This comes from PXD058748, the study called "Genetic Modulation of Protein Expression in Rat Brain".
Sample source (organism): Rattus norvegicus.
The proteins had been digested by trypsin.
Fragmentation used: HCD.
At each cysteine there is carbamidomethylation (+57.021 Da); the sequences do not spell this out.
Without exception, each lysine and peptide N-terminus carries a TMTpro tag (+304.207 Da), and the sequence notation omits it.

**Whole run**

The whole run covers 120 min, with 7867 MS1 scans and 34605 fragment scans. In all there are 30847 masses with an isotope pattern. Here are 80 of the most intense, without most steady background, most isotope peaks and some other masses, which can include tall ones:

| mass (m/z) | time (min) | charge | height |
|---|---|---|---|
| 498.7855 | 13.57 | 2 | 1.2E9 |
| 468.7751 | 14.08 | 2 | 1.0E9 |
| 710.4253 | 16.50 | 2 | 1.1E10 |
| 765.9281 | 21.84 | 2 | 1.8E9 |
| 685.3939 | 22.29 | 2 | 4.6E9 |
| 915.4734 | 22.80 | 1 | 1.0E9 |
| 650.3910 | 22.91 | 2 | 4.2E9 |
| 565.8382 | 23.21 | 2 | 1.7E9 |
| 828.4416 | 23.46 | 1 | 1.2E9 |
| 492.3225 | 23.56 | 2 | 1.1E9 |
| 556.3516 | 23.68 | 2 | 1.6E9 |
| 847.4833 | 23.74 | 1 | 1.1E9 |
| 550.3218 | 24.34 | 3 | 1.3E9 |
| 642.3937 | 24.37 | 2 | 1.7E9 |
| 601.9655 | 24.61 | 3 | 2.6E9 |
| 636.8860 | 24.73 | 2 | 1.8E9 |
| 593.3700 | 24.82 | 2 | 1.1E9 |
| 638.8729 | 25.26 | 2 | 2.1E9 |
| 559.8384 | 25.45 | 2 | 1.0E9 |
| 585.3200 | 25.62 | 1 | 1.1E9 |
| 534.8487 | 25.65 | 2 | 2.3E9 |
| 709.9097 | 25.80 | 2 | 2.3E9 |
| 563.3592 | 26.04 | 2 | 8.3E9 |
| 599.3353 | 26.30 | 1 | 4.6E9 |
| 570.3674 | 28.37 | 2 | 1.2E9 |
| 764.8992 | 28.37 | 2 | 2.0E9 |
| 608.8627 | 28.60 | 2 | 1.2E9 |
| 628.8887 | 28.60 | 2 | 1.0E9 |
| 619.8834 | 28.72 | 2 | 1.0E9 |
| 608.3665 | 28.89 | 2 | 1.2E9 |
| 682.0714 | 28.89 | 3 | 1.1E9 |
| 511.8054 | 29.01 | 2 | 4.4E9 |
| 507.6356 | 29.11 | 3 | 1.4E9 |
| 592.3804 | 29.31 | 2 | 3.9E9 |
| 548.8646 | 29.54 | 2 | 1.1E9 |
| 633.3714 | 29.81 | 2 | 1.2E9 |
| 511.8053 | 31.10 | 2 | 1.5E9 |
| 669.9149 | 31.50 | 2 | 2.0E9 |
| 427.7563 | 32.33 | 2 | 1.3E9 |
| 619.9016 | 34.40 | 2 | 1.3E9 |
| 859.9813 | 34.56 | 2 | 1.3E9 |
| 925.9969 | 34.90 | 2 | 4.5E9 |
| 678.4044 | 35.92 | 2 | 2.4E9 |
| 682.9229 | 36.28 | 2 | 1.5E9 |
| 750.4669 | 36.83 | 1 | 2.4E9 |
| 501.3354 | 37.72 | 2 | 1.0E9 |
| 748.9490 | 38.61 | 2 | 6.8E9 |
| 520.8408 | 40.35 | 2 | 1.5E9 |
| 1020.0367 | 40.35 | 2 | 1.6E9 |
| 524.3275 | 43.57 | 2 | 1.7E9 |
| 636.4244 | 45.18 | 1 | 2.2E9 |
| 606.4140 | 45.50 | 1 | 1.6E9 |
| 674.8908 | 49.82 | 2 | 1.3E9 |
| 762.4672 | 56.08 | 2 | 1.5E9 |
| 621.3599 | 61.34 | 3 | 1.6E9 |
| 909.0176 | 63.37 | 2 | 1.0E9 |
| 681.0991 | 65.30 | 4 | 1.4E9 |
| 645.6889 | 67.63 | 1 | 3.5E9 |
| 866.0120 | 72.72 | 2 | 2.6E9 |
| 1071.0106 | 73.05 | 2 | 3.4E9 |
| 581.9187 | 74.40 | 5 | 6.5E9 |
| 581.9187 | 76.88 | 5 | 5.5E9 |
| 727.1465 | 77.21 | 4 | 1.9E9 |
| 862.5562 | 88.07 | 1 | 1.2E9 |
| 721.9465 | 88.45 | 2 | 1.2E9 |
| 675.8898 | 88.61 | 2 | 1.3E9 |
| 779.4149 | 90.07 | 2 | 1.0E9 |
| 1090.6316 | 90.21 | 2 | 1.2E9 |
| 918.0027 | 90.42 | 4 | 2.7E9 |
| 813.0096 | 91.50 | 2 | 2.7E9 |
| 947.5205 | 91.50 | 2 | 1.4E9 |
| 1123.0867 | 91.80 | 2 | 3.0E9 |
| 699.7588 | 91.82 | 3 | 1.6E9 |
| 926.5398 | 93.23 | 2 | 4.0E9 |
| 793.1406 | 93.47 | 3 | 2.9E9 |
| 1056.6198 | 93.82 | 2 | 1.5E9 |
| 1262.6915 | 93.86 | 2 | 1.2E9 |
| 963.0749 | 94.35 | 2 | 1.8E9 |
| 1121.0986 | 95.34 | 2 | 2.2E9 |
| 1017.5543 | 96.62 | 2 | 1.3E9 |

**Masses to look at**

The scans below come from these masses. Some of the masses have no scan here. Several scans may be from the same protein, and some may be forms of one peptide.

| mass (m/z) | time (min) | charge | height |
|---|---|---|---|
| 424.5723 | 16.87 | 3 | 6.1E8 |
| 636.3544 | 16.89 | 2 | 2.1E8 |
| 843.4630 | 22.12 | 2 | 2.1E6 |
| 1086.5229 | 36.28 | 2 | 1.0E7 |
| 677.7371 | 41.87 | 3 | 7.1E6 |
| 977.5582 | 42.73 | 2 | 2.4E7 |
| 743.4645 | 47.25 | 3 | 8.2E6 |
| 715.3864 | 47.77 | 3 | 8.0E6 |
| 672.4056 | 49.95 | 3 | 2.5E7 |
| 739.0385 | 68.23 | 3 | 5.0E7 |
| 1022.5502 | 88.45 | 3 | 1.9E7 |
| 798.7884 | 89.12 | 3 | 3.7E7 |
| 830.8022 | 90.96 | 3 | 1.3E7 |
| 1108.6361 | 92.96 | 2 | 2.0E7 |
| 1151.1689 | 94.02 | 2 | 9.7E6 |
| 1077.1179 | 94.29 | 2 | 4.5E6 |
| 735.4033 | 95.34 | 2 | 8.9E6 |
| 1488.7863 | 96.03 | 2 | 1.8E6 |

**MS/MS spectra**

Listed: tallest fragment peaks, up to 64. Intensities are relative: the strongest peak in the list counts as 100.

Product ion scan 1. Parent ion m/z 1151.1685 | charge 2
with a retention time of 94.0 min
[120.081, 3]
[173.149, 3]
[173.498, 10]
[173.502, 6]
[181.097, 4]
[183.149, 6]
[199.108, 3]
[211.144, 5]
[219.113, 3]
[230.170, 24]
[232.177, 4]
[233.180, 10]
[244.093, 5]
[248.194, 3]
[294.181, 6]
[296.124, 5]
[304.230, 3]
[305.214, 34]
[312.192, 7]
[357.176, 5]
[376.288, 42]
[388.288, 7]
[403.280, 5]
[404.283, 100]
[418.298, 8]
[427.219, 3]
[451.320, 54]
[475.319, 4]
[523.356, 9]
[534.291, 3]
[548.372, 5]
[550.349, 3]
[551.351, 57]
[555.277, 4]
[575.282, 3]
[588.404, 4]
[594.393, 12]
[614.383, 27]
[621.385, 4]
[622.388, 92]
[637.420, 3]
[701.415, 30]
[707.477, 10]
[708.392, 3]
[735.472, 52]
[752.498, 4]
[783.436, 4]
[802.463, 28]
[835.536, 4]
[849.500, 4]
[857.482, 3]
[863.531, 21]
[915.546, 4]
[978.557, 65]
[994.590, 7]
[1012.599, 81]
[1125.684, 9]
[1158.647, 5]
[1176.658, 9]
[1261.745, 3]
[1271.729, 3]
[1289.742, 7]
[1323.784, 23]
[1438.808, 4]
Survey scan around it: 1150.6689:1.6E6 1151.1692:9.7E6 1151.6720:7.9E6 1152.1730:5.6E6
Hits:
1. VFAIQDPTLPLTSYK	confident
From: Phosphoinositide 3-kinase regulatory subunit 4 (Pik3r4, P0C0R5)
Fragment annotation:
[120.081, 3] "Imm-F"
[173.149, 3] "?"
[173.498, 10] "?"
[173.502, 6] "?"
[181.097, 4] "int. PT-H2O"
[183.149, 6] "int. LP-CO"
[199.108, 3] "int. PT"
[211.144, 5] "int. LP"
[219.113, 3] "int. FA"
[230.170, 24] "?"
[232.177, 4] "?"
[233.180, 10] "?"
[244.093, 5] "int. QD"
[248.194, 3] "?"
[294.181, 6] "int. PTL-H2O"
[296.124, 5] "?"
[304.230, 3] "?"
[305.214, 34] "whole tag"
[312.192, 7] "int. PTL"
[357.176, 5] "int. IQD"
[376.288, 42] "a1"
[388.288, 7] "?"
[403.280, 5] "?"
[404.283, 100] "b1"
[418.298, 8] "?"
[427.219, 3] "int. DPTL"
[451.320, 54] "y1"
[475.319, 4] "?"
[523.356, 9] "a2"
[534.291, 3] "?"
[548.372, 5] "?"
[550.349, 3] "?"
[551.351, 57] "b2"
[555.277, 4] "?"
[575.282, 3] "?"
[588.404, 4] "?"
[594.393, 12] "a3"
[614.383, 27] "y2"
[621.385, 4] "?"
[622.388, 92] "b3"
[637.420, 3] "?"
[701.415, 30] "y3"
[707.477, 10] "a4"
[708.392, 3] "?"
[735.472, 52] "b4"
[752.498, 4] "?"
[783.436, 4] "?"
[802.463, 28] "y4"
[835.536, 4] "a5"
[849.500, 4] "?"
[857.482, 3] "?"
[863.531, 21] "b5"
[915.546, 4] "y5"
[978.557, 65] "b6"
[994.590, 7] "y6-H2O"
[1012.599, 81] "y6"
[1125.684, 9] "y7"
[1158.647, 5] "b8-H2O"
[1176.658, 9] "b8"
[1261.745, 3] "a9"
[1271.729, 3] "b9-H2O"
[1289.742, 7] "b9"
[1323.784, 23] "y9"
[1438.808, 4] "y10"

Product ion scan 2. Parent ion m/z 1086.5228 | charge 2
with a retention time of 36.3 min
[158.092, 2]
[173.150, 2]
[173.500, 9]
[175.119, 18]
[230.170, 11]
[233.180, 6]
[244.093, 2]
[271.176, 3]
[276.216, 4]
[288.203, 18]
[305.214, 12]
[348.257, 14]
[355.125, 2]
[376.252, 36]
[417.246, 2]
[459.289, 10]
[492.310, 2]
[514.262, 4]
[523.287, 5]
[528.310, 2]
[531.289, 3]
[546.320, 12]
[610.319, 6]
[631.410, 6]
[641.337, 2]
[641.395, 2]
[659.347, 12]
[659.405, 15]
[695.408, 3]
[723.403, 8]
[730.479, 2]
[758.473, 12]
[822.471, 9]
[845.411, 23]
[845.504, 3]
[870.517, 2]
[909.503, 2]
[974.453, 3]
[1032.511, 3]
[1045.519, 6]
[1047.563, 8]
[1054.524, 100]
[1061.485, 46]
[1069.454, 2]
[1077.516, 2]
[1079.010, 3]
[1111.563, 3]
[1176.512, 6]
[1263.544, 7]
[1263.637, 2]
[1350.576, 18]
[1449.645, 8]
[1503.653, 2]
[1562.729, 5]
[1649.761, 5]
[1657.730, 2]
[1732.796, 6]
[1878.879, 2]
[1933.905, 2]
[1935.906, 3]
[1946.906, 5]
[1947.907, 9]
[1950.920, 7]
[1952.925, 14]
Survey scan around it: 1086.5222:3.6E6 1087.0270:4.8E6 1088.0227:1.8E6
Hits:
1. AM[Oxidation]SLVSSDSEGEQNELR	confident
From: Inositol 1,4,5-trisphosphate-gated calcium channel ITPR1 (Itpr1, P29994)
Fragment annotation:
[158.092, 2] "y1-NH3"
[173.150, 2] "?"
[173.500, 9] "?"
[175.119, 18] "y1"
[230.170, 11] "?"
[233.180, 6] "?"
[244.093, 2] "int. NE"
[271.176, 3] "y2-NH3"
[276.216, 4] "?"
[288.203, 18] "y2"
[305.214, 12] "whole tag"
[348.257, 14] "a1"
[355.125, 2] "?"
[376.252, 36] "b1"
[417.246, 2] "y3"
[459.289, 10] "b2-CH4SO"
[492.310, 2] "?"
[514.262, 4] "y4-NH3"
[523.287, 5] "b2"
[528.310, 2] "?"
[531.289, 3] "y4"
[546.320, 12] "b3-CH4SO"
[610.319, 6] "b3"
[631.410, 6] "?"
[641.337, 2] "y5-H2O"
[641.395, 2] "?"
[659.347, 12] "y5"
[659.405, 15] "b4-CH4SO"
[695.408, 3] "a4"
[723.403, 8] "b4"
[730.479, 2] "?"
[758.473, 12] "b5-CH4SO"
[822.471, 9] "b5"
[845.411, 23] "y7"
[845.504, 3] "b6-CH4SO"
[870.517, 2] "?"
[909.503, 2] "b6"
[974.453, 3] "y8"
[1032.511, 3] "?"
[1045.519, 6] "?"
[1047.563, 8] "b8-CH4SO"
[1054.524, 100] "precursor-CH4SO(2+)"
[1061.485, 46] "y9"
[1069.454, 2] "?"
[1077.516, 2] "precursor-H2O(2+)"
[1079.010, 3] "?"
[1111.563, 3] "b8"
[1176.512, 6] "y10"
[1263.544, 7] "y11"
[1263.637, 2] "b10-CH4SO"
[1350.576, 18] "y12"
[1449.645, 8] "y13"
[1503.653, 2] "?"
[1562.729, 5] "y14"
[1649.761, 5] "y15"
[1657.730, 2] "?"
[1732.796, 6] "y16-CH4SO"
[1878.879, 2] "?"
[1933.905, 2] "?"
[1935.906, 3] "?"
[1946.906, 5] "?"
[1947.907, 9] "?"
[1950.920, 7] "?"
[1952.925, 14] "?"

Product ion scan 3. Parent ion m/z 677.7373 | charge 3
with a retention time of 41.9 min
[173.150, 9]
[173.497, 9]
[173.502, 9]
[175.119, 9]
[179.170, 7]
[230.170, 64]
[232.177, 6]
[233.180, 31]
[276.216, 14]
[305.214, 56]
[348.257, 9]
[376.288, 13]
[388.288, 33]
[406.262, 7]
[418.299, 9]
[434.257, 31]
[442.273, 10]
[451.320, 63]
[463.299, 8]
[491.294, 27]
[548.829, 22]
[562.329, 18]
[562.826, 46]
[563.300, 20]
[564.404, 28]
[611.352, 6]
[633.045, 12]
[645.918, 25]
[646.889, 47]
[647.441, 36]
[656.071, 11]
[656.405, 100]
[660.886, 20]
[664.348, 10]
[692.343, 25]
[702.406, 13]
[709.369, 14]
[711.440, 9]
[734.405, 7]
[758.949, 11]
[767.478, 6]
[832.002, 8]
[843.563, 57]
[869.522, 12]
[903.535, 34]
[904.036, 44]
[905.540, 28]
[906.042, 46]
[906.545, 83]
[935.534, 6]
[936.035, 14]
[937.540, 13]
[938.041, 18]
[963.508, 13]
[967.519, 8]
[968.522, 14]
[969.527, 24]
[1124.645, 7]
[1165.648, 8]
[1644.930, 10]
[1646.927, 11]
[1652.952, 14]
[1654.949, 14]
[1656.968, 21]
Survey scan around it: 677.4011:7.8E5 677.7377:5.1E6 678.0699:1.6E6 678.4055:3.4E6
Hits:
1. EEEKPVM[Oxidation]LK	confident
From: Inositol 1,4,5-trisphosphate-gated calcium channel ITPR1 (Itpr1, P29994)
Fragment annotation:
[173.150, 9] "?"
[173.497, 9] "?"
[173.502, 9] "?"
[175.119, 9] "?"
[179.170, 7] "?"
[230.170, 64] "?"
[232.177, 6] "?"
[233.180, 31] "?"
[276.216, 14] "?"
[305.214, 56] "whole tag"
[348.257, 9] "?"
[376.288, 13] "?"
[388.288, 33] "?"
[406.262, 7] "a1"
[418.299, 9] "?"
[434.257, 31] "b1"
[442.273, 10] "?"
[451.320, 63] "y1"
[463.299, 8] "?"
[491.294, 27] "?"
[548.829, 22] "?"
[562.329, 18] "?"
[562.826, 46] "b4(2+)"
[563.300, 20] "b2"
[564.404, 28] "y2"
[611.352, 6] "b5(2+)"
[633.045, 12] "?"
[645.918, 25] "?"
[646.889, 47] "?"
[647.441, 36] "y3-CH4SO"
[656.071, 11] "?"
[656.405, 100] "precursor-CH4SO(3+)"
[660.886, 20] "b6(2+)"
[664.348, 10] "a3"
[692.343, 25] "b3"
[702.406, 13] "?"
[709.369, 14] "?"
[711.440, 9] "y3"
[734.405, 7] "b7(2+)"
[758.949, 11] "?"
[767.478, 6] "?"
[832.002, 8] "?"
[843.563, 57] "y5-CH4SO"
[869.522, 12] "?"
[903.535, 34] "?"
[904.036, 44] "?"
[905.540, 28] "?"
[906.042, 46] "?"
[906.545, 83] "?"
[935.534, 6] "?"
[936.035, 14] "?"
[937.540, 13] "?"
[938.041, 18] "?"
[963.508, 13] "?"
[967.519, 8] "?"
[968.522, 14] "?"
[969.527, 24] "?"
[1124.645, 7] "b4"
[1165.648, 8] "?"
[1644.930, 10] "?"
[1646.927, 11] "?"
[1652.952, 14] "?"
[1654.949, 14] "?"
[1656.968, 21] "?"

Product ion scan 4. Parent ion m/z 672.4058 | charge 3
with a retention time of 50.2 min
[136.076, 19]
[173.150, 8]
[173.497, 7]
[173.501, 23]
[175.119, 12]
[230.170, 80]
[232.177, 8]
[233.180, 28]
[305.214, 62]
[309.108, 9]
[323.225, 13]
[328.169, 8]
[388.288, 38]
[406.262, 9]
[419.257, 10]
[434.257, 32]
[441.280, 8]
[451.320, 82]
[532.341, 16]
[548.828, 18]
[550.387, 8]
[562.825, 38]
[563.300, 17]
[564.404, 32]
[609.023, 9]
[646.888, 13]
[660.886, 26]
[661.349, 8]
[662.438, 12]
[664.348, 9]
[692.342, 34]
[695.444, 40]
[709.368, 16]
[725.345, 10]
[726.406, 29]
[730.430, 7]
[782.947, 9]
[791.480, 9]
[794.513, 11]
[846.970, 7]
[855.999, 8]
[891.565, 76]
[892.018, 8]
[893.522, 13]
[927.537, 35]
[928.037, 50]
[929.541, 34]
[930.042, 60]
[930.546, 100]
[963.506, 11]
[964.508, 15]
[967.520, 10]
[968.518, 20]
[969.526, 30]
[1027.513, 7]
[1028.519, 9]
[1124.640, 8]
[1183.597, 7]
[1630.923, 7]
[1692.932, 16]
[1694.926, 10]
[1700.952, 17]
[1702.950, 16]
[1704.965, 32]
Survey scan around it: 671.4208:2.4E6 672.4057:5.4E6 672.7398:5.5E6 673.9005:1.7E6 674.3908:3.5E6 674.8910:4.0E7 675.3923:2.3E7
Compared with scan 3, the neutral mass is about 15.99 Da lighter. Recurring here: scan 3's b1, b2, b3, b4, b4(2+), b6(2+), y1 and y2. Moved by the same mass, divided by the ion's charge: scan 3's b7(2+) to 726.41, y3 to 695.44.
Hits:
1. EEEKPVMLK	confident
From: Inositol 1,4,5-trisphosphate-gated calcium channel ITPR1 (Itpr1, P29994)
Fragment annotation:
[136.076, 19] "?"
[173.150, 8] "?"
[173.497, 7] "?"
[173.501, 23] "?"
[175.119, 12] "?"
[230.170, 80] "?"
[232.177, 8] "?"
[233.180, 28] "?"
[305.214, 62] "whole tag"
[309.108, 9] "?"
[323.225, 13] "?"
[328.169, 8] "int. PVM"
[388.288, 38] "?"
[406.262, 9] "a1"
[419.257, 10] "?"
[434.257, 32] "b1"
[441.280, 8] "?"
[451.320, 82] "y1"
[532.341, 16] "?"
[548.828, 18] "?"
[550.387, 8] "?"
[562.825, 38] "b4(2+)"
[563.300, 17] "b2"
[564.404, 32] "y2"
[609.023, 9] "?"
[646.888, 13] "?"
[660.886, 26] "b6(2+)"
[661.349, 8] "?"
[662.438, 12] "y6(2+)"
[664.348, 9] "a3"
[692.342, 34] "b3"
[695.444, 40] "y3"
[709.368, 16] "?"
[725.345, 10] "?"
[726.406, 29] "b7(2+)"
[730.430, 7] "?"
[782.947, 9] "b8(2+)"
[791.480, 9] "y8(2+)"
[794.513, 11] "y4"
[846.970, 7] "?"
[855.999, 8] "?"
[891.565, 76] "y5"
[892.018, 8] "?"
[893.522, 13] "?"
[927.537, 35] "?"
[928.037, 50] "?"
[929.541, 34] "?"
[930.042, 60] "?"
[930.546, 100] "?"
[963.506, 11] "?"
[964.508, 15] "?"
[967.520, 10] "?"
[968.518, 20] "?"
[969.526, 30] "?"
[1027.513, 7] "?"
[1028.519, 9] "?"
[1124.640, 8] "b4"
[1183.597, 7] "?"
[1630.923, 7] "?"
[1692.932, 16] "?"
[1694.926, 10] "?"
[1700.952, 17] "?"
[1702.950, 16] "?"
[1704.965, 32] "?"

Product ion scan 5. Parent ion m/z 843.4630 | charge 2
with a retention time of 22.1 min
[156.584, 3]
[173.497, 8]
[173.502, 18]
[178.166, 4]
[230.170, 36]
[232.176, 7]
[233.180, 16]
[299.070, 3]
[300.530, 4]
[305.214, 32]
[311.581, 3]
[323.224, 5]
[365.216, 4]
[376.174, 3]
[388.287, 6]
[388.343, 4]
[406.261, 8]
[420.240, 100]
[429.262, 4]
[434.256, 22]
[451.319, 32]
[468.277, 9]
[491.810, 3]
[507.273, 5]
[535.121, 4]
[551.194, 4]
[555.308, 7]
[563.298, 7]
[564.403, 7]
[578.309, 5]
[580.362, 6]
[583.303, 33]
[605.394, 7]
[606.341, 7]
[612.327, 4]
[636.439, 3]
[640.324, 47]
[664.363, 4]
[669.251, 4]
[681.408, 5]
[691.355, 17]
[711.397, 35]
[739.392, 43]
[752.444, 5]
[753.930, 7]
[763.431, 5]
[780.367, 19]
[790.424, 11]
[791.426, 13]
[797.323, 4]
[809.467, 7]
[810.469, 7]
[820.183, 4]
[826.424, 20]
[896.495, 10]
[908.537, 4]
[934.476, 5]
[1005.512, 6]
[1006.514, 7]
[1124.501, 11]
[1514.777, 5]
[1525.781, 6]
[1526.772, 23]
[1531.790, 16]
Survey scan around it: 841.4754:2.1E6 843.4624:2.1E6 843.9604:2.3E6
Hits:
1. EEQVSGATEK	confident
From: Dystonin (Dst, A0ABK0LDQ5)
Fragment annotation:
[156.584, 3] "?"
[173.497, 8] "?"
[173.502, 18] "?"
[178.166, 4] "?"
[230.170, 36] "?"
[232.176, 7] "?"
[233.180, 16] "?"
[299.070, 3] "?"
[300.530, 4] "?"
[305.214, 32] "whole tag"
[311.581, 3] "?"
[323.224, 5] "?"
[365.216, 4] "?"
[376.174, 3] "?"
[388.287, 6] "?"
[388.343, 4] "?"
[406.261, 8] "a1"
[420.240, 100] "?"
[429.262, 4] "?"
[434.256, 22] "b1"
[451.319, 32] "y1"
[468.277, 9] "?"
[491.810, 3] "?"
[507.273, 5] "?"
[535.121, 4] "?"
[551.194, 4] "?"
[555.308, 7] "?"
[563.298, 7] "b2"
[564.403, 7] "?"
[578.309, 5] "?"
[580.362, 6] "y2"
[583.303, 33] "?"
[605.394, 7] "?"
[606.341, 7] "?"
[612.327, 4] "?"
[636.439, 3] "?"
[640.324, 47] "?"
[664.363, 4] "?"
[669.251, 4] "?"
[681.408, 5] "y3"
[691.355, 17] "b3"
[711.397, 35] "?"
[739.392, 43] "?"
[752.444, 5] "y4"
[753.930, 7] "?"
[763.431, 5] "?"
[780.367, 19] "?"
[790.424, 11] "b4"
[791.426, 13] "?"
[797.323, 4] "?"
[809.467, 7] "y5"
[810.469, 7] "y5+i"
[820.183, 4] "?"
[826.424, 20] "?"
[896.495, 10] "y6"
[908.537, 4] "?"
[934.476, 5] "b6"
[1005.512, 6] "b7"
[1006.514, 7] "?"
[1124.501, 11] "?"
[1514.777, 5] "?"
[1525.781, 6] "?"
[1526.772, 23] "?"
[1531.790, 16] "?"

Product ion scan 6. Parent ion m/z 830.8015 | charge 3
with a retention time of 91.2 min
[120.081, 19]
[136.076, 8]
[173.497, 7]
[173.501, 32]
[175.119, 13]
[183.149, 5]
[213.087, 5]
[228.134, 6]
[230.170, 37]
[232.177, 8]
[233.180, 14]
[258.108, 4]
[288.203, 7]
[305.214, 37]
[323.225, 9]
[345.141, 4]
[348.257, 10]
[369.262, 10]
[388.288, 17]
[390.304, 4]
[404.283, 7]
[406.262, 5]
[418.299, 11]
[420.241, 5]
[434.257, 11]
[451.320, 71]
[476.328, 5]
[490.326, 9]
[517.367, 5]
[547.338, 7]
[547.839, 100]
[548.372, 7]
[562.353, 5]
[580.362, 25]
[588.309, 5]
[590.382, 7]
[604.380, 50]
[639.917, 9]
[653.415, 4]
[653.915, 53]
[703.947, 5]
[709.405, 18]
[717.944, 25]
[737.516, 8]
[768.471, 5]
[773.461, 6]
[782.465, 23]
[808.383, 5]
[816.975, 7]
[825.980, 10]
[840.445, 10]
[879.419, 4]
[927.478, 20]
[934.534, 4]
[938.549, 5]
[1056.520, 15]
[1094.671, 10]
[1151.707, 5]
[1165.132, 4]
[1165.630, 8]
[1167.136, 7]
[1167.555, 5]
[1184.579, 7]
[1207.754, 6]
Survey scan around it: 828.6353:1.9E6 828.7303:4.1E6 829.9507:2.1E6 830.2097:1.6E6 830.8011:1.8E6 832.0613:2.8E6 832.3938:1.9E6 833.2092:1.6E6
Hits:
1. KLEDLVQESMEEK	confident
From: Dystonin (Dst, A0ABK0LDQ5)
Fragment annotation:
[120.081, 19] "?"
[136.076, 8] "?"
[173.497, 7] "?"
[173.501, 32] "?"
[175.119, 13] "?"
[183.149, 5] "?"
[213.087, 5] "?"
[228.134, 6] "int. VQ"
[230.170, 37] "?"
[232.177, 8] "?"
[233.180, 14] "?"
[258.108, 4] "int. QE"
[288.203, 7] "?"
[305.214, 37] "whole tag"
[323.225, 9] "?"
[345.141, 4] "int. QES"
[348.257, 10] "?"
[369.262, 10] "b1(2+)"
[388.288, 17] "?"
[390.304, 4] "?"
[404.283, 7] "?"
[406.262, 5] "?"
[418.299, 11] "?"
[420.241, 5] "?"
[434.257, 11] "?"
[451.320, 71] "y1"
[476.328, 5] "?"
[490.326, 9] "b3(2+)"
[517.367, 5] "?"
[547.338, 7] "?"
[547.839, 100] "b4(2+)"
[548.372, 7] "?"
[562.353, 5] "y2-H2O"
[580.362, 25] "y2"
[588.309, 5] "?"
[590.382, 7] "?"
[604.380, 50] "b5(2+)"
[639.917, 9] "?"
[653.415, 4] "?"
[653.915, 53] "b6(2+)"
[703.947, 5] "?"
[709.405, 18] "y3"
[717.944, 25] "b7(2+)"
[737.516, 8] "b1"
[768.471, 5] "?"
[773.461, 6] "b8-H2O(2+)"
[782.465, 23] "b8(2+)"
[808.383, 5] "?"
[816.975, 7] "b9-H2O(2+)"
[825.980, 10] "b9(2+)"
[840.445, 10] "y4"
[879.419, 4] "?"
[927.478, 20] "y5"
[934.534, 4] "?"
[938.549, 5] "?"
[1056.520, 15] "y6"
[1094.671, 10] "b4"
[1151.707, 5] "?"
[1165.132, 4] "?"
[1165.630, 8] "?"
[1167.136, 7] "?"
[1167.555, 5] "y7-NH3"
[1184.579, 7] "y7"
[1207.754, 6] "b5"

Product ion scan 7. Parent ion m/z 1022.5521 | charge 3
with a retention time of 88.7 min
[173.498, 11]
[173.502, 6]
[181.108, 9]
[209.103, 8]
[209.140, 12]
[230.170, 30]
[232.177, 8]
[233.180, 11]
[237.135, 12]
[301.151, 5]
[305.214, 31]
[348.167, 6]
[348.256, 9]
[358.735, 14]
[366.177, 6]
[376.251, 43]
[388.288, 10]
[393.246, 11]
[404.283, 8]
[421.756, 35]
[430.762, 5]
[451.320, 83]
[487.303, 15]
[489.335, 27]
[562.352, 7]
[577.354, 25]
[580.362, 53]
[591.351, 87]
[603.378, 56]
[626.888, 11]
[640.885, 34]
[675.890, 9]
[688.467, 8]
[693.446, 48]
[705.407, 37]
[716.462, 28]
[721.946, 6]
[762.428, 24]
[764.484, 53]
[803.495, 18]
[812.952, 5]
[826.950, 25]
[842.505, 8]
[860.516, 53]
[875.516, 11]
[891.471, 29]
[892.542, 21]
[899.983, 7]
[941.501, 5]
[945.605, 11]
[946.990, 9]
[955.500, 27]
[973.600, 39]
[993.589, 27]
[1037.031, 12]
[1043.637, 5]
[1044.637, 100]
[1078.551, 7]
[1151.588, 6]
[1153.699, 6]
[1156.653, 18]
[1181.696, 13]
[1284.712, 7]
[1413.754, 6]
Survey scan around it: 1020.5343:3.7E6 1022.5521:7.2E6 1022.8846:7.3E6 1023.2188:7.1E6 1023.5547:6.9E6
Hits:
1. AINISGLAHVENEEQYTQALEK	confident
From: ArfGAP with SH3 domain, ankyrin repeat and PH domain 2 (Asap2, A0A8I6GLF1)
Fragment annotation:
[173.498, 11] "?"
[173.502, 6] "?"
[181.108, 9] "int. AH-CO"
[209.103, 8] "int. AH"
[209.140, 12] "int. HV-CO"
[230.170, 30] "?"
[232.177, 8] "?"
[233.180, 11] "?"
[237.135, 12] "int. HV"
[301.151, 5] "int. TQA"
[305.214, 31] "whole tag"
[348.167, 6] "int. HVE-H2O"
[348.256, 9] "a1"
[358.735, 14] "?"
[366.177, 6] "int. HVE"
[376.251, 43] "b1"
[388.288, 10] "?"
[393.246, 11] "?"
[404.283, 8] "?"
[421.756, 35] "?"
[430.762, 5] "?"
[451.320, 83] "y1"
[487.303, 15] "?"
[489.335, 27] "b2"
[562.352, 7] "y2-H2O"
[577.354, 25] "?"
[580.362, 53] "y2"
[591.351, 87] "b9(2+)"
[603.378, 56] "b3"
[626.888, 11] "?"
[640.885, 34] "b10(2+)"
[675.890, 9] "?"
[688.467, 8] "a4"
[693.446, 48] "y3"
[705.407, 37] "b11(2+)"
[716.462, 28] "b4"
[721.946, 6] "?"
[762.428, 24] "b12(2+)"
[764.484, 53] "y4"
[803.495, 18] "b5"
[812.952, 5] "?"
[826.950, 25] "b13(2+)"
[842.505, 8] "b6-H2O"
[860.516, 53] "b6"
[875.516, 11] "y5-NH3"
[891.471, 29] "b14(2+)"
[892.542, 21] "y5"
[899.983, 7] "?"
[941.501, 5] "?"
[945.605, 11] "a7"
[946.990, 9] "b15-NH3(2+)"
[955.500, 27] "b15(2+)"
[973.600, 39] "b7"
[993.589, 27] "y6"
[1037.031, 12] "b16(2+)"
[1043.637, 5] "?"
[1044.637, 100] "b8"
[1078.551, 7] "b17-H2O(2+)"
[1151.588, 6] "b18(2+)"
[1153.699, 6] "a9"
[1156.653, 18] "y7"
[1181.696, 13] "b9"
[1284.712, 7] "y8"
[1413.754, 6] "y9"

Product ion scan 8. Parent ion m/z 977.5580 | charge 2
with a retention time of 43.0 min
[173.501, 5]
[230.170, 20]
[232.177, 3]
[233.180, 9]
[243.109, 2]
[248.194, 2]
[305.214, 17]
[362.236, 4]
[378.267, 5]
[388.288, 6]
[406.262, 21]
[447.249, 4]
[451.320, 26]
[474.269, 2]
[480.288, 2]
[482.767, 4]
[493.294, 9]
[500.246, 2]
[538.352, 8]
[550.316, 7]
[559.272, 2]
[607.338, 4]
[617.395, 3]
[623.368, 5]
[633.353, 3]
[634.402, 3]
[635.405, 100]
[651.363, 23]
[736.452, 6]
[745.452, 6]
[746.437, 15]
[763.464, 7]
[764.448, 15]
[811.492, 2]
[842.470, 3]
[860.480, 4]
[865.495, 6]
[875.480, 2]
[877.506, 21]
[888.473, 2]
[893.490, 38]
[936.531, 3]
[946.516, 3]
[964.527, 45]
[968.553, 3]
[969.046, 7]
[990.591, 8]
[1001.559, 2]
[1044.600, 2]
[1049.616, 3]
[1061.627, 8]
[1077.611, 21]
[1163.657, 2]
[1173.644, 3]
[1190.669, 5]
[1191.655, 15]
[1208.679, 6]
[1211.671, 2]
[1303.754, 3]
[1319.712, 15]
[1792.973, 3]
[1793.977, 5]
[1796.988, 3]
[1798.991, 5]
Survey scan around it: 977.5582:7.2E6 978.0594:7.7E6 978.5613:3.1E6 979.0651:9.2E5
Hits:
1. TSGTLEAINQPSK	confident
From: ArfGAP with SH3 domain, ankyrin repeat and PH domain 2 (Asap2, A0A8I6GLF1)
Fragment annotation:
[173.501, 5] "?"
[230.170, 20] "?"
[232.177, 3] "?"
[233.180, 9] "?"
[243.109, 2] "int. NQ"
[248.194, 2] "?"
[305.214, 17] "whole tag"
[362.236, 4] "?"
[378.267, 5] "a1"
[388.288, 6] "?"
[406.262, 21] "b1"
[447.249, 4] "?"
[451.320, 26] "y1"
[474.269, 2] "?"
[480.288, 2] "?"
[482.767, 4] "?"
[493.294, 9] "b2"
[500.246, 2] "?"
[538.352, 8] "y2"
[550.316, 7] "b3"
[559.272, 2] "?"
[607.338, 4] "?"
[617.395, 3] "y3-H2O"
[623.368, 5] "a4"
[633.353, 3] "b4-H2O"
[634.402, 3] "?"
[635.405, 100] "y3"
[651.363, 23] "b4"
[736.452, 6] "a5"
[745.452, 6] "y4-H2O"
[746.437, 15] "b5-H2O"
[763.464, 7] "y4"
[764.448, 15] "b5"
[811.492, 2] "?"
[842.470, 3] "?"
[860.480, 4] "y5-NH3"
[865.495, 6] "a6"
[875.480, 2] "b6-H2O"
[877.506, 21] "y5"
[888.473, 2] "?"
[893.490, 38] "b6"
[936.531, 3] "a7"
[946.516, 3] "b7-H2O"
[964.527, 45] "b7"
[968.553, 3] "precursor-H2O(2+)"
[969.046, 7] "precursor-NH3(2+)"
[990.591, 8] "y6"
[1001.559, 2] "?"
[1044.600, 2] "y7-NH3"
[1049.616, 3] "a8"
[1061.627, 8] "y7"
[1077.611, 21] "b8"
[1163.657, 2] "a9"
[1173.644, 3] "b9-H2O"
[1190.669, 5] "y8"
[1191.655, 15] "b9"
[1208.679, 6] "?"
[1211.671, 2] "?"
[1303.754, 3] "y9"
[1319.712, 15] "b10"
[1792.973, 3] "?"
[1793.977, 5] "?"
[1796.988, 3] "?"
[1798.991, 5] "?"

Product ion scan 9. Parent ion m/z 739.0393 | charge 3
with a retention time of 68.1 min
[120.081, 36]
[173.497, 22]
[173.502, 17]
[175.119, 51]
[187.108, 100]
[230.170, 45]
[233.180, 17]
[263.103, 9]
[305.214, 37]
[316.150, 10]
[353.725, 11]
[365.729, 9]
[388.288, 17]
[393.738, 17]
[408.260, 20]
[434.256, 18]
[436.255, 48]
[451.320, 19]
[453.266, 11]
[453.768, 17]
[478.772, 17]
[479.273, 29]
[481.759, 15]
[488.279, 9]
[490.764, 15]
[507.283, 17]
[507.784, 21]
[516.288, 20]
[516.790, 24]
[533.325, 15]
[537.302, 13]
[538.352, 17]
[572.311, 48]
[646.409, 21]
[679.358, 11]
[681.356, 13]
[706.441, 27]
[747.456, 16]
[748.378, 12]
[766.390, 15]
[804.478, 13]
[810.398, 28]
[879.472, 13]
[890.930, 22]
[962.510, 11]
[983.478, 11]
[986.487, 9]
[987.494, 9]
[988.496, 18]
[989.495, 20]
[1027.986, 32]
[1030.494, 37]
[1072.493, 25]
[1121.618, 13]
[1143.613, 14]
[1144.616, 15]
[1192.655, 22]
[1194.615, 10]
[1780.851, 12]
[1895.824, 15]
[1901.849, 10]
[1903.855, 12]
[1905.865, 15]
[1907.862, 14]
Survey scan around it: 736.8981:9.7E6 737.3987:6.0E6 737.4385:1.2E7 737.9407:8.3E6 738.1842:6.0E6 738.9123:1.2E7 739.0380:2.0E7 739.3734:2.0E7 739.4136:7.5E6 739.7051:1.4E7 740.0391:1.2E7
Hits:
1. MTGSEFDFEEMKR	confident
From: Rab GDP dissociation inhibitor beta (Gdi2, P50399)
Fragment annotation:
[120.081, 36] "Imm-F"
[173.497, 22] "?"
[173.502, 17] "?"
[175.119, 51] "y1"
[187.108, 100] "?"
[230.170, 45] "?"
[233.180, 17] "?"
[263.103, 9] "?"
[305.214, 37] "whole tag"
[316.150, 10] "?"
[353.725, 11] "?"
[365.729, 9] "?"
[388.288, 17] "?"
[393.738, 17] "?"
[408.260, 20] "a1"
[434.256, 18] "y4(2+)"
[436.255, 48] "b1"
[451.320, 19] "?"
[453.266, 11] "?"
[453.768, 17] "?"
[478.772, 17] "?"
[479.273, 29] "?"
[481.759, 15] "?"
[488.279, 9] "?"
[490.764, 15] "?"
[507.283, 17] "?"
[507.784, 21] "?"
[516.288, 20] "?"
[516.790, 24] "?"
[533.325, 15] "?"
[537.302, 13] "b2"
[538.352, 17] "?"
[572.311, 48] "y6(2+)"
[646.409, 21] "?"
[679.358, 11] "?"
[681.356, 13] "b4"
[706.441, 27] "?"
[747.456, 16] "?"
[748.378, 12] "?"
[766.390, 15] "?"
[804.478, 13] "?"
[810.398, 28] "b5"
[879.472, 13] "?"
[890.930, 22] "?"
[962.510, 11] "?"
[983.478, 11] "?"
[986.487, 9] "?"
[987.494, 9] "?"
[988.496, 18] "?"
[989.495, 20] "?"
[1027.986, 32] "?"
[1030.494, 37] "?"
[1072.493, 25] "b7"
[1121.618, 13] "?"
[1143.613, 14] "y6"
[1144.616, 15] "y6+i"
[1192.655, 22] "?"
[1194.615, 10] "?"
[1780.851, 12] "?"
[1895.824, 15] "?"
[1901.849, 10] "?"
[1903.855, 12] "?"
[1905.865, 15] "?"
[1907.862, 14] "?"

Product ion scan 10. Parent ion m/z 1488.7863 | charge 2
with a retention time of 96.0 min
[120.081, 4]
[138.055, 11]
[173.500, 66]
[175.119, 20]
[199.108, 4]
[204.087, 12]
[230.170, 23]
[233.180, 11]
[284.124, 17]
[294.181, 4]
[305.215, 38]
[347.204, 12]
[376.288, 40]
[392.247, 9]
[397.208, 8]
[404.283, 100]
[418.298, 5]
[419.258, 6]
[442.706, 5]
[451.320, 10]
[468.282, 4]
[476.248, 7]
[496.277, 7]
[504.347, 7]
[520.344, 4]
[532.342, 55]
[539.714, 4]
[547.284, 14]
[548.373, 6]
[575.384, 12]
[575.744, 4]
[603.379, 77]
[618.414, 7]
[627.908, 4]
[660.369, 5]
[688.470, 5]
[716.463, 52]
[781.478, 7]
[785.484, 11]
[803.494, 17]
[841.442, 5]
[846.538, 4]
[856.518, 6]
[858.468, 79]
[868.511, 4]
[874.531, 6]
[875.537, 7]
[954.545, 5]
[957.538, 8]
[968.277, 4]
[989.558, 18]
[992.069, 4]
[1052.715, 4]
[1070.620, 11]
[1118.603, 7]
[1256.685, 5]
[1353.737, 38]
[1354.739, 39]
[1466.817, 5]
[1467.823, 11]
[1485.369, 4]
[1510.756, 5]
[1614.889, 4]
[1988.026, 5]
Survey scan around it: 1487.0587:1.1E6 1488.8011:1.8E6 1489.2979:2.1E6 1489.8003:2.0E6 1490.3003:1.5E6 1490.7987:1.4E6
Hits:
1. VQALSADEGTSFLPGELVPTLAETAR	fairly confident
From: exo-alpha-sialidase (Neu4, A0ABK0LTJ9)
Fragment annotation:
[120.081, 4] "Imm-F"
[138.055, 11] "?"
[173.500, 66] "?"
[175.119, 20] "y1"
[199.108, 4] "int. PT"
[204.087, 12] "?"
[230.170, 23] "?"
[233.180, 11] "?"
[284.124, 17] "int. PGE"
[294.181, 4] "?"
[305.215, 38] "whole tag"
[347.204, 12] "y3"
[376.288, 40] "a1"
[392.247, 9] "?"
[397.208, 8] "int. LPGE"
[404.283, 100] "b1"
[418.298, 5] "?"
[419.258, 6] "?"
[442.706, 5] "?"
[451.320, 10] "?"
[468.282, 4] "?"
[476.248, 7] "y4"
[496.277, 7] "int. PGELV"
[504.347, 7] "a2"
[520.344, 4] "?"
[532.342, 55] "b2"
[539.714, 4] "?"
[547.284, 14] "y5"
[548.373, 6] "?"
[575.384, 12] "a3"
[575.744, 4] "?"
[603.379, 77] "b3"
[618.414, 7] "?"
[627.908, 4] "?"
[660.369, 5] "y6"
[688.470, 5] "a4"
[716.463, 52] "b4"
[781.478, 7] "?"
[785.484, 11] "b5-H2O"
[803.494, 17] "b5"
[841.442, 5] "y8-NH3"
[846.538, 4] "a6"
[856.518, 6] "b6-H2O"
[858.468, 79] "y8"
[868.511, 4] "?"
[874.531, 6] "b6"
[875.537, 7] "b6+i"
[954.545, 5] "?"
[957.538, 8] "y9"
[968.277, 4] "?"
[989.558, 18] "b7"
[992.069, 4] "?"
[1052.715, 4] "?"
[1070.620, 11] "y10"
[1118.603, 7] "b8"
[1256.685, 5] "y12"
[1353.737, 38] "y13"
[1354.739, 39] "y13+i"
[1466.817, 5] "y14"
[1467.823, 11] "?"
[1485.369, 4] "?"
[1510.756, 5] "?"
[1614.889, 4] "?"
[1988.026, 5] "y19"

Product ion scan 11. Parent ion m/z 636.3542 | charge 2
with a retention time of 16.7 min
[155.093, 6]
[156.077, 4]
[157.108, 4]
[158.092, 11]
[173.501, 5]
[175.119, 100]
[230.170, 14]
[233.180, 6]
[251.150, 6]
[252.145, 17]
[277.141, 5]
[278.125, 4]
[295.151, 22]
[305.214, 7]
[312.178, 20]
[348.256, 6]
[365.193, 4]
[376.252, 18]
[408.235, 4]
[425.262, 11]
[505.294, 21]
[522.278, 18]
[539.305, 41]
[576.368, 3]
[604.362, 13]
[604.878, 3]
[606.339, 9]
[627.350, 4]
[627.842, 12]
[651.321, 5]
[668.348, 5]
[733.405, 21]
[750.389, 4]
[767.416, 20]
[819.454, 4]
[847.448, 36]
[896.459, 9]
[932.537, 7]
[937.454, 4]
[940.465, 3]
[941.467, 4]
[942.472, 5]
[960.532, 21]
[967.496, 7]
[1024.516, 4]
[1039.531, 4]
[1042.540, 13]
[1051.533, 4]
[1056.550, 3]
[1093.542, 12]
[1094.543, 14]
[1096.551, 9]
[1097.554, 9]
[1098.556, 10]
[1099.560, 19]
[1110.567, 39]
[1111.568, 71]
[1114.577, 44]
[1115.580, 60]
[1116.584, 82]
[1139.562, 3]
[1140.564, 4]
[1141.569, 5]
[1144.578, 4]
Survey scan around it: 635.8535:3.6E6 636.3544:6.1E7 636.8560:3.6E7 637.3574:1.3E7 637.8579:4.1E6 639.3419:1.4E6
Hits:
1. AEVENLHR	confident
From: Myelin-oligodendrocyte glycoprotein (Mog, Q63345)
Fragment annotation:
[155.093, 6] "?"
[156.077, 4] "?"
[157.108, 4] "y1-H2O"
[158.092, 11] "y1-NH3"
[173.501, 5] "?"
[175.119, 100] "y1"
[230.170, 14] "?"
[233.180, 6] "?"
[251.150, 6] "int. LH"
[252.145, 17] "?"
[277.141, 5] "?"
[278.125, 4] "?"
[295.151, 22] "y2-NH3"
[305.214, 7] "whole tag"
[312.178, 20] "y2"
[348.256, 6] "a1"
[365.193, 4] "int. NLH"
[376.252, 18] "b1"
[408.235, 4] "y3-NH3"
[425.262, 11] "y3"
[505.294, 21] "b2"
[522.278, 18] "y4-NH3"
[539.305, 41] "y4"
[576.368, 3] "a3"
[604.362, 13] "b3"
[604.878, 3] "?"
[606.339, 9] "?"
[627.350, 4] "precursor-H2O(2+)"
[627.842, 12] "precursor-NH3(2+)"
[651.321, 5] "y5-NH3"
[668.348, 5] "y5"
[733.405, 21] "b4"
[750.389, 4] "y6-NH3"
[767.416, 20] "y6"
[819.454, 4] "a5"
[847.448, 36] "b5"
[896.459, 9] "y7"
[932.537, 7] "a6"
[937.454, 4] "?"
[940.465, 3] "?"
[941.467, 4] "?"
[942.472, 5] "?"
[960.532, 21] "b6"
[967.496, 7] "?"
[1024.516, 4] "?"
[1039.531, 4] "?"
[1042.540, 13] "?"
[1051.533, 4] "?"
[1056.550, 3] "?"
[1093.542, 12] "?"
[1094.543, 14] "?"
[1096.551, 9] "?"
[1097.554, 9] "?"
[1098.556, 10] "?"
[1099.560, 19] "?"
[1110.567, 39] "?"
[1111.568, 71] "?"
[1114.577, 44] "?"
[1115.580, 60] "?"
[1116.584, 82] "?"
[1139.562, 3] "?"
[1140.564, 4] "?"
[1141.569, 5] "?"
[1144.578, 4] "?"

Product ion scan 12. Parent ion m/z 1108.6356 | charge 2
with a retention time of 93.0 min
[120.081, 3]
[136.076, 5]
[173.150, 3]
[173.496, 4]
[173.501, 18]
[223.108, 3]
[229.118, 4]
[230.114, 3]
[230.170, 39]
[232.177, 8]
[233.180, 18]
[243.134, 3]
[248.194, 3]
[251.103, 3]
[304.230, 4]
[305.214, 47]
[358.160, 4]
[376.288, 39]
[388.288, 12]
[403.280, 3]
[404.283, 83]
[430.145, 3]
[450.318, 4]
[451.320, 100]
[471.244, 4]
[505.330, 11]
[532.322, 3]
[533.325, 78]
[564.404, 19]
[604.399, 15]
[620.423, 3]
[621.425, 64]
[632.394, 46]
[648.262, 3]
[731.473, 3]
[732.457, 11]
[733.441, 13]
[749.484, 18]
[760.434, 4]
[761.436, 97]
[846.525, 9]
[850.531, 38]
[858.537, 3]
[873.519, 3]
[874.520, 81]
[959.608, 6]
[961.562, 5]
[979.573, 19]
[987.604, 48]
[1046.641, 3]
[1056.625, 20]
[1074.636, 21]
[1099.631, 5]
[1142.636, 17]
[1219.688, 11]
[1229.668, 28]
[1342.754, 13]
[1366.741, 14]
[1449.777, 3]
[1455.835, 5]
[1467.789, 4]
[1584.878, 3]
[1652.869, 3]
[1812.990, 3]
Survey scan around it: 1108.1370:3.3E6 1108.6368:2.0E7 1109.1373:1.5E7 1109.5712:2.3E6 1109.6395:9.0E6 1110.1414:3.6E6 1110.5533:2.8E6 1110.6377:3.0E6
Hits:
1. VEVELLSYETQGLK	confident
From: Dystonin (Dst, A0ABK0LDQ5)
Fragment annotation:
[120.081, 3] "?"
[136.076, 5] "Imm-Y"
[173.150, 3] "?"
[173.496, 4] "?"
[173.501, 18] "?"
[223.108, 3] "int. SY-CO"
[229.118, 4] "int. EV"
[230.114, 3] "int. TQ"
[230.170, 39] "?"
[232.177, 8] "?"
[233.180, 18] "?"
[243.134, 3] "int. EL"
[248.194, 3] "?"
[251.103, 3] "int. SY"
[304.230, 4] "?"
[305.214, 47] "whole tag"
[358.160, 4] "int. EVE"
[376.288, 39] "a1"
[388.288, 12] "?"
[403.280, 3] "?"
[404.283, 83] "b1"
[430.145, 3] "?"
[450.318, 4] "?"
[451.320, 100] "y1"
[471.244, 4] "int. EVEL"
[505.330, 11] "a2"
[532.322, 3] "?"
[533.325, 78] "b2"
[564.404, 19] "y2"
[604.399, 15] "a3"
[620.423, 3] "?"
[621.425, 64] "y3"
[632.394, 46] "b3"
[648.262, 3] "?"
[731.473, 3] "y4-H2O"
[732.457, 11] "y4-NH3"
[733.441, 13] "a4"
[749.484, 18] "y4"
[760.434, 4] "?"
[761.436, 97] "b4"
[846.525, 9] "a5"
[850.531, 38] "y5"
[858.537, 3] "?"
[873.519, 3] "?"
[874.520, 81] "b5"
[959.608, 6] "a6"
[961.562, 5] "y6-H2O"
[979.573, 19] "y6"
[987.604, 48] "b6"
[1046.641, 3] "a7"
[1056.625, 20] "b7-H2O"
[1074.636, 21] "b7"
[1099.631, 5] "precursor-H2O(2+)"
[1142.636, 17] "y7"
[1219.688, 11] "b8-H2O"
[1229.668, 28] "y8"
[1342.754, 13] "y9"
[1366.741, 14] "b9"
[1449.777, 3] "b10-H2O"
[1455.835, 5] "y10"
[1467.789, 4] "b10"
[1584.878, 3] "y11"
[1652.869, 3] "b12"
[1812.990, 3] "y13"

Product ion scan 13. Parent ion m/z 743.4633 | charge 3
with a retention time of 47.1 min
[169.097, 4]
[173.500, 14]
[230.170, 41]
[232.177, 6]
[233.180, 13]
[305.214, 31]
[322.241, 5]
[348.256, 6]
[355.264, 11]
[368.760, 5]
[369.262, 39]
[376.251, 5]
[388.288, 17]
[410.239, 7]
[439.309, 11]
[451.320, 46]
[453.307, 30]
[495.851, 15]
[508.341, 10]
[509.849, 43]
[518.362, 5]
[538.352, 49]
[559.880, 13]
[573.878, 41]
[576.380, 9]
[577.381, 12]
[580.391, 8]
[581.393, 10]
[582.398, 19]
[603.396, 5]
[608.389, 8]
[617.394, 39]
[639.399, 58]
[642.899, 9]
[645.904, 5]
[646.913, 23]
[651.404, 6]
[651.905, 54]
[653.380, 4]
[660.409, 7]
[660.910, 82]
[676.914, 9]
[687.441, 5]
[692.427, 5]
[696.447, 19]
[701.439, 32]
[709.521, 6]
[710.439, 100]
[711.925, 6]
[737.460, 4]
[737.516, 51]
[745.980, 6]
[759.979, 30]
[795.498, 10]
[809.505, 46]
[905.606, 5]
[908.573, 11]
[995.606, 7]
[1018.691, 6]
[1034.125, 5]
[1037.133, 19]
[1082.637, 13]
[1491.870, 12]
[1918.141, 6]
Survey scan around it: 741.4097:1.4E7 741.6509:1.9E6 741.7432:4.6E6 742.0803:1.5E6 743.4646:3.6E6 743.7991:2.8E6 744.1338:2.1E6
Hits:
1. KPALQSSVVATSK	confident
From: Pinin (Pnn, D3ZAY8)
Fragment annotation:
[169.097, 4] "int. PA"
[173.500, 14] "?"
[230.170, 41] "?"
[232.177, 6] "?"
[233.180, 13] "?"
[305.214, 31] "whole tag"
[322.241, 5] "?"
[348.256, 6] "?"
[355.264, 11] "?"
[368.760, 5] "?"
[369.262, 39] "b1(2+)"
[376.251, 5] "?"
[388.288, 17] "?"
[410.239, 7] "int. PALQ"
[439.309, 11] "?"
[451.320, 46] "y1"
[453.307, 30] "b3(2+)"
[495.851, 15] "?"
[508.341, 10] "?"
[509.849, 43] "b4(2+)"
[518.362, 5] "?"
[538.352, 49] "y2"
[559.880, 13] "?"
[573.878, 41] "b5(2+)"
[576.380, 9] "?"
[577.381, 12] "?"
[580.391, 8] "?"
[581.393, 10] "?"
[582.398, 19] "?"
[603.396, 5] "?"
[608.389, 8] "b6-H2O(2+)"
[617.394, 39] "b6(2+)"
[639.399, 58] "y3"
[642.899, 9] "?"
[645.904, 5] "?"
[646.913, 23] "?"
[651.404, 6] "?"
[651.905, 54] "b7-H2O(2+)"
[653.380, 4] "?"
[660.409, 7] "?"
[660.910, 82] "b7(2+)"
[676.914, 9] "?"
[687.441, 5] "?"
[692.427, 5] "y4-H2O"
[696.447, 19] "?"
[701.439, 32] "b8-H2O(2+)"
[709.521, 6] "a1"
[710.439, 100] "y4"
[711.925, 6] "?"
[737.460, 4] "precursor-H2O(3+)"
[737.516, 51] "b1"
[745.980, 6] "?"
[759.979, 30] "b9(2+)"
[795.498, 10] "b10(2+)"
[809.505, 46] "y5"
[905.606, 5] "b3"
[908.573, 11] "y6"
[995.606, 7] "y7"
[1018.691, 6] "b4"
[1034.125, 5] "?"
[1037.133, 19] "?"
[1082.637, 13] "y8"
[1491.870, 12] "y12"
[1918.141, 6] "?"

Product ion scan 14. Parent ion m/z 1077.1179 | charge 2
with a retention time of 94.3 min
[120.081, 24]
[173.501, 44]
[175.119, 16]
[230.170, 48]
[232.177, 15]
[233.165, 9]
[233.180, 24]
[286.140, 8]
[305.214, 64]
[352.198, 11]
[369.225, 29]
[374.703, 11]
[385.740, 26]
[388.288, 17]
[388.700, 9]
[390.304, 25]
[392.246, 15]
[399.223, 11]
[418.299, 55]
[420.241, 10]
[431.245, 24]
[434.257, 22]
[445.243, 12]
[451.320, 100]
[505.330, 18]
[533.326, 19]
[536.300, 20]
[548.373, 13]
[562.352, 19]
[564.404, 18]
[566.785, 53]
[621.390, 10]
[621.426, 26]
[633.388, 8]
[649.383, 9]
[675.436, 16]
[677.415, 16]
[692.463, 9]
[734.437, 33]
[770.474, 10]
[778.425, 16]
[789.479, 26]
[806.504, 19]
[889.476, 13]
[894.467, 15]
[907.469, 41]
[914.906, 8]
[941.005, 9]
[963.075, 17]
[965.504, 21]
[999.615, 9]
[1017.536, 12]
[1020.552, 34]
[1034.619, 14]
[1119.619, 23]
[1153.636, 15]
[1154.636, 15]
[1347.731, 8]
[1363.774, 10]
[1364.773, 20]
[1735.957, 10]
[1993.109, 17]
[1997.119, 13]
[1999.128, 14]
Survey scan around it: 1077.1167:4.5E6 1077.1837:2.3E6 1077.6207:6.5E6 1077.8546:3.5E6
Hits:
1. SGSLEELVLDNAGLK	confident
From: Capping protein, Arp2/3 and myosin-I linker protein 3 (Carmil3, Q5XHY1)
Fragment annotation:
[120.081, 24] "?"
[173.501, 44] "?"
[175.119, 16] "?"
[230.170, 48] "?"
[232.177, 15] "?"
[233.165, 9] "?"
[233.180, 24] "?"
[286.140, 8] "?"
[305.214, 64] "whole tag"
[352.198, 11] "?"
[369.225, 29] "?"
[374.703, 11] "?"
[385.740, 26] "?"
[388.288, 17] "?"
[388.700, 9] "?"
[390.304, 25] "?"
[392.246, 15] "b1"
[399.223, 11] "?"
[418.299, 55] "?"
[420.241, 10] "?"
[431.245, 24] "?"
[434.257, 22] "?"
[445.243, 12] "?"
[451.320, 100] "y1"
[505.330, 18] "?"
[533.326, 19] "?"
[536.300, 20] "b3"
[548.373, 13] "?"
[562.352, 19] "?"
[564.404, 18] "y2"
[566.785, 53] "?"
[621.390, 10] "a4"
[621.426, 26] "y3"
[633.388, 8] "?"
[649.383, 9] "b4"
[675.436, 16] "y4-NH3"
[677.415, 16] "?"
[692.463, 9] "y4"
[734.437, 33] "?"
[770.474, 10] "?"
[778.425, 16] "b5"
[789.479, 26] "y5-NH3"
[806.504, 19] "y5"
[889.476, 13] "?"
[894.467, 15] "?"
[907.469, 41] "b6"
[914.906, 8] "?"
[941.005, 9] "?"
[963.075, 17] "?"
[965.504, 21] "?"
[999.615, 9] "?"
[1017.536, 12] "?"
[1020.552, 34] "b7"
[1034.619, 14] "y7"
[1119.619, 23] "b8"
[1153.636, 15] "?"
[1154.636, 15] "?"
[1347.731, 8] "b10"
[1363.774, 10] "?"
[1364.773, 20] "?"
[1735.957, 10] "?"
[1993.109, 17] "?"
[1997.119, 13] "?"
[1999.128, 14] "?"

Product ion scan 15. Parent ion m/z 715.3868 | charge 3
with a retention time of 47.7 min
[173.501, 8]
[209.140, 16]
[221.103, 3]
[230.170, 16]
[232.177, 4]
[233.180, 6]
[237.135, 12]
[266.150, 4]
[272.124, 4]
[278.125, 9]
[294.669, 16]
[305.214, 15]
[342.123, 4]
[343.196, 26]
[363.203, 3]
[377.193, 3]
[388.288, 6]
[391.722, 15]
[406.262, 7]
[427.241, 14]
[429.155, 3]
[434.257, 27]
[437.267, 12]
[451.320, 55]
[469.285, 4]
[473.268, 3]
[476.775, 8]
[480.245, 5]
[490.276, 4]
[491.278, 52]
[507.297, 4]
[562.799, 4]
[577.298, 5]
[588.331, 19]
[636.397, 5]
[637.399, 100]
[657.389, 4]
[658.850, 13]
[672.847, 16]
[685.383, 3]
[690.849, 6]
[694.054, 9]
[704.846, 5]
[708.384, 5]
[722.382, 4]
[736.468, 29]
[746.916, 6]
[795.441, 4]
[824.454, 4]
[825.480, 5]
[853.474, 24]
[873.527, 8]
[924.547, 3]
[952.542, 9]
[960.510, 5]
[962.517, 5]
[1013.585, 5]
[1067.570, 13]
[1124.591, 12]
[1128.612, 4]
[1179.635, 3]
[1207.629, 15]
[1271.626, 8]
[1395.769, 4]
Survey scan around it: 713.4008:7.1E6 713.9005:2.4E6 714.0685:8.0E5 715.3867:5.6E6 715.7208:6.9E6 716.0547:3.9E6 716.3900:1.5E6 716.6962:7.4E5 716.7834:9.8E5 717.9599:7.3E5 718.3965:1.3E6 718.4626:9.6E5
Hits:
1. EGPPPAVDGM[Oxidation]HVWK	confident
From: Prenylcysteine oxidase 1 (Pcyox1, Q99ML5)
Fragment annotation:
[173.501, 8] "?"
[209.140, 16] "int. HV-CO"
[221.103, 3] "?"
[230.170, 16] "?"
[232.177, 4] "?"
[233.180, 6] "?"
[237.135, 12] "int. HV"
[266.150, 4] "int. PPA"
[272.124, 4] "int. VDG"
[278.125, 9] "?"
[294.669, 16] "?"
[305.214, 15] "whole tag"
[342.123, 4] "int. GM[Oxidation]H"
[343.196, 26] "?"
[363.203, 3] "int. PPPA"
[377.193, 3] "?"
[388.288, 6] "?"
[391.722, 15] "?"
[406.262, 7] "a1"
[427.241, 14] "?"
[429.155, 3] "?"
[434.257, 27] "b1"
[437.267, 12] "y4(2+)"
[451.320, 55] "y1"
[469.285, 4] "?"
[473.268, 3] "b2-H2O"
[476.775, 8] "?"
[480.245, 5] "int. PPAVD"
[490.276, 4] "?"
[491.278, 52] "b2"
[507.297, 4] "?"
[562.799, 4] "?"
[577.298, 5] "int. PPPAVD"
[588.331, 19] "b3"
[636.397, 5] "?"
[637.399, 100] "y2"
[657.389, 4] "a4"
[658.850, 13] "?"
[672.847, 16] "?"
[685.383, 3] "b4"
[690.849, 6] "?"
[694.054, 9] "precursor-CH4SO(3+)"
[704.846, 5] "b11(2+)"
[708.384, 5] "?"
[722.382, 4] "?"
[736.468, 29] "y3"
[746.916, 6] "?"
[795.441, 4] "?"
[824.454, 4] "?"
[825.480, 5] "a6"
[853.474, 24] "b6"
[873.527, 8] "y4"
[924.547, 3] "a7"
[952.542, 9] "b7"
[960.510, 5] "?"
[962.517, 5] "?"
[1013.585, 5] "y6-CH4SO"
[1067.570, 13] "b8"
[1124.591, 12] "b9"
[1128.612, 4] "y7-CH4SO"
[1179.635, 3] "?"
[1207.629, 15] "b10-CH4SO"
[1271.626, 8] "b10"
[1395.769, 4] "y10-CH4SO"

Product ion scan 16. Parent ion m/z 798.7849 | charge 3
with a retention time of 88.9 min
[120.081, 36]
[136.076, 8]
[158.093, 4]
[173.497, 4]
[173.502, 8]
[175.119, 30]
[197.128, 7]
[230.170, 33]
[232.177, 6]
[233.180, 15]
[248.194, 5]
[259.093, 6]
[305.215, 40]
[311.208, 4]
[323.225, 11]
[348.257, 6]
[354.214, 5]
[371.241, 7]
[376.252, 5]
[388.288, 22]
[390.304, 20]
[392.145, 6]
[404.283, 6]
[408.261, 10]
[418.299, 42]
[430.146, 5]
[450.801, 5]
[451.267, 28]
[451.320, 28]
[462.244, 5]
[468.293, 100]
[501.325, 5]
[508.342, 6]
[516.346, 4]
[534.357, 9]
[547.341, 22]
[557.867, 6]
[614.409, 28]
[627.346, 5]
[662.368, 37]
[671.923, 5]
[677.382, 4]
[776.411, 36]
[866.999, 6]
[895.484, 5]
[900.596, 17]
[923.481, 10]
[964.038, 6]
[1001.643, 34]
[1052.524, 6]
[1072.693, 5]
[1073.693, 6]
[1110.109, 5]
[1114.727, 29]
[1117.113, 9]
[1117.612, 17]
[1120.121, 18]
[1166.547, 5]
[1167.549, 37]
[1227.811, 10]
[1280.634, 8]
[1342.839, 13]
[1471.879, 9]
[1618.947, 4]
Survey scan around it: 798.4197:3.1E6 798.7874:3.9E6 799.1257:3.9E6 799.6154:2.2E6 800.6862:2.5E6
Hits:
1. IEDNFEDIITKPPVR	confident
From: Cytoplasmic dynein 1 light intermediate chain 1 (Dync1li1, Q9QXU8)
Fragment annotation:
[120.081, 36] "Imm-F"
[136.076, 8] "?"
[158.093, 4] "y1-NH3"
[173.497, 4] "?"
[173.502, 8] "?"
[175.119, 30] "y1"
[197.128, 7] "int. PV"
[230.170, 33] "?"
[232.177, 6] "?"
[233.180, 15] "?"
[248.194, 5] "?"
[259.093, 6] "?"
[305.215, 40] "whole tag"
[311.208, 4] "?"
[323.225, 11] "?"
[348.257, 6] "?"
[354.214, 5] "y3-NH3"
[371.241, 7] "y3"
[376.252, 5] "?"
[388.288, 22] "?"
[390.304, 20] "a1"
[392.145, 6] "int. FED"
[404.283, 6] "?"
[408.261, 10] "?"
[418.299, 42] "b1"
[430.146, 5] "?"
[450.801, 5] "y5(2+)"
[451.267, 28] "y4-NH3"
[451.320, 28] "?"
[462.244, 5] "?"
[468.293, 100] "y4"
[501.325, 5] "y6(2+)"
[508.342, 6] "?"
[516.346, 4] "int. TK-H2O"
[534.357, 9] "int. TK"
[547.341, 22] "b2"
[557.867, 6] "y7(2+)"
[614.409, 28] "y8(2+)"
[627.346, 5] "?"
[662.368, 37] "b3"
[671.923, 5] "y9(2+)"
[677.382, 4] "?"
[776.411, 36] "b4"
[866.999, 6] "y12(2+)"
[895.484, 5] "a5"
[900.596, 17] "y5"
[923.481, 10] "b5"
[964.038, 6] "b11(2+)"
[1001.643, 34] "y6"
[1052.524, 6] "b6"
[1072.693, 5] "?"
[1073.693, 6] "?"
[1110.109, 5] "?"
[1114.727, 29] "y7"
[1117.113, 9] "?"
[1117.612, 17] "?"
[1120.121, 18] "?"
[1166.547, 5] "?"
[1167.549, 37] "b7"
[1227.811, 10] "y8"
[1280.634, 8] "b8"
[1342.839, 13] "y9"
[1471.879, 9] "y10"
[1618.947, 4] "y11"

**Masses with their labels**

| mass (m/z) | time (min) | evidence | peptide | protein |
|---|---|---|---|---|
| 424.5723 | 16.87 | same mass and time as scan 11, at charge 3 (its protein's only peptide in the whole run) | AEVENLHR | Mog (rests on one peptide) |
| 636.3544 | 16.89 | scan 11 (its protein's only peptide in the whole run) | AEVENLHR | Mog (rests on one peptide) |
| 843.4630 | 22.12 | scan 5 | EEQVSGATEK | Dst |
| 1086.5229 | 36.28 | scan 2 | AM[Oxidation]SLVSSDSEGEQNELR | Itpr1 |
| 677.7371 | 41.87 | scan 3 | EEEKPVM[Oxidation]LK | Itpr1 |
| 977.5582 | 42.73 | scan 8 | TSGTLEAINQPSK | Asap2 |
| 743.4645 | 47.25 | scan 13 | KPALQSSVVATSK | Pnn |
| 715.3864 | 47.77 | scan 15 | EGPPPAVDGM[Oxidation]HVWK | Pcyox1 |
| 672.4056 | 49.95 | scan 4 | EEEKPVMLK | Itpr1 |
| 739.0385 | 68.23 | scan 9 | MTGSEFDFEEMKR | Gdi2 |
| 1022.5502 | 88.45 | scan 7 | AINISGLAHVENEEQYTQALEK | Asap2 |
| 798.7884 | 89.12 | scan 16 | IEDNFEDIITKPPVR | Dync1li1 |
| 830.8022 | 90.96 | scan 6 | KLEDLVQESMEEK | Dst |
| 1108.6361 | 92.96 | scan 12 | VEVELLSYETQGLK | Dst |
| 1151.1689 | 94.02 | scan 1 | VFAIQDPTLPLTSYK | Pik3r4 |
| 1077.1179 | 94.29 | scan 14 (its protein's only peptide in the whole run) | SGSLEELVLDNAGLK | Carmil3 (rests on one peptide) |
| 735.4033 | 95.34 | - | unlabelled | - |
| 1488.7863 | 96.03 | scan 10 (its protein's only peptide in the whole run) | VQALSADEGTSFLPGELVPTLAETAR | Neu4 (rests on one peptide) |

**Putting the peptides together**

- Scans 2, 3 and 4: 2 peptides of Inositol 1,4,5-trisphosphate-gated calcium channel ITPR1 (Itpr1, P29994). These scans cover residues 409-417 and 2680-2696 of its 2750 residues.
- Scans 5, 6 and 12: 3 peptides of Dystonin (Dst, A0ABK0LDQ5). These scans cover residues 1020-1032, 5367-5376 and 5832-5845 of its 7678 residues.
- Scans 7 and 8: 2 peptides of ArfGAP with SH3 domain, ankyrin repeat and PH domain 2 (Asap2, A0A8I6GLF1). These scans cover residues 60-81 and 856-868 of its 1003 residues.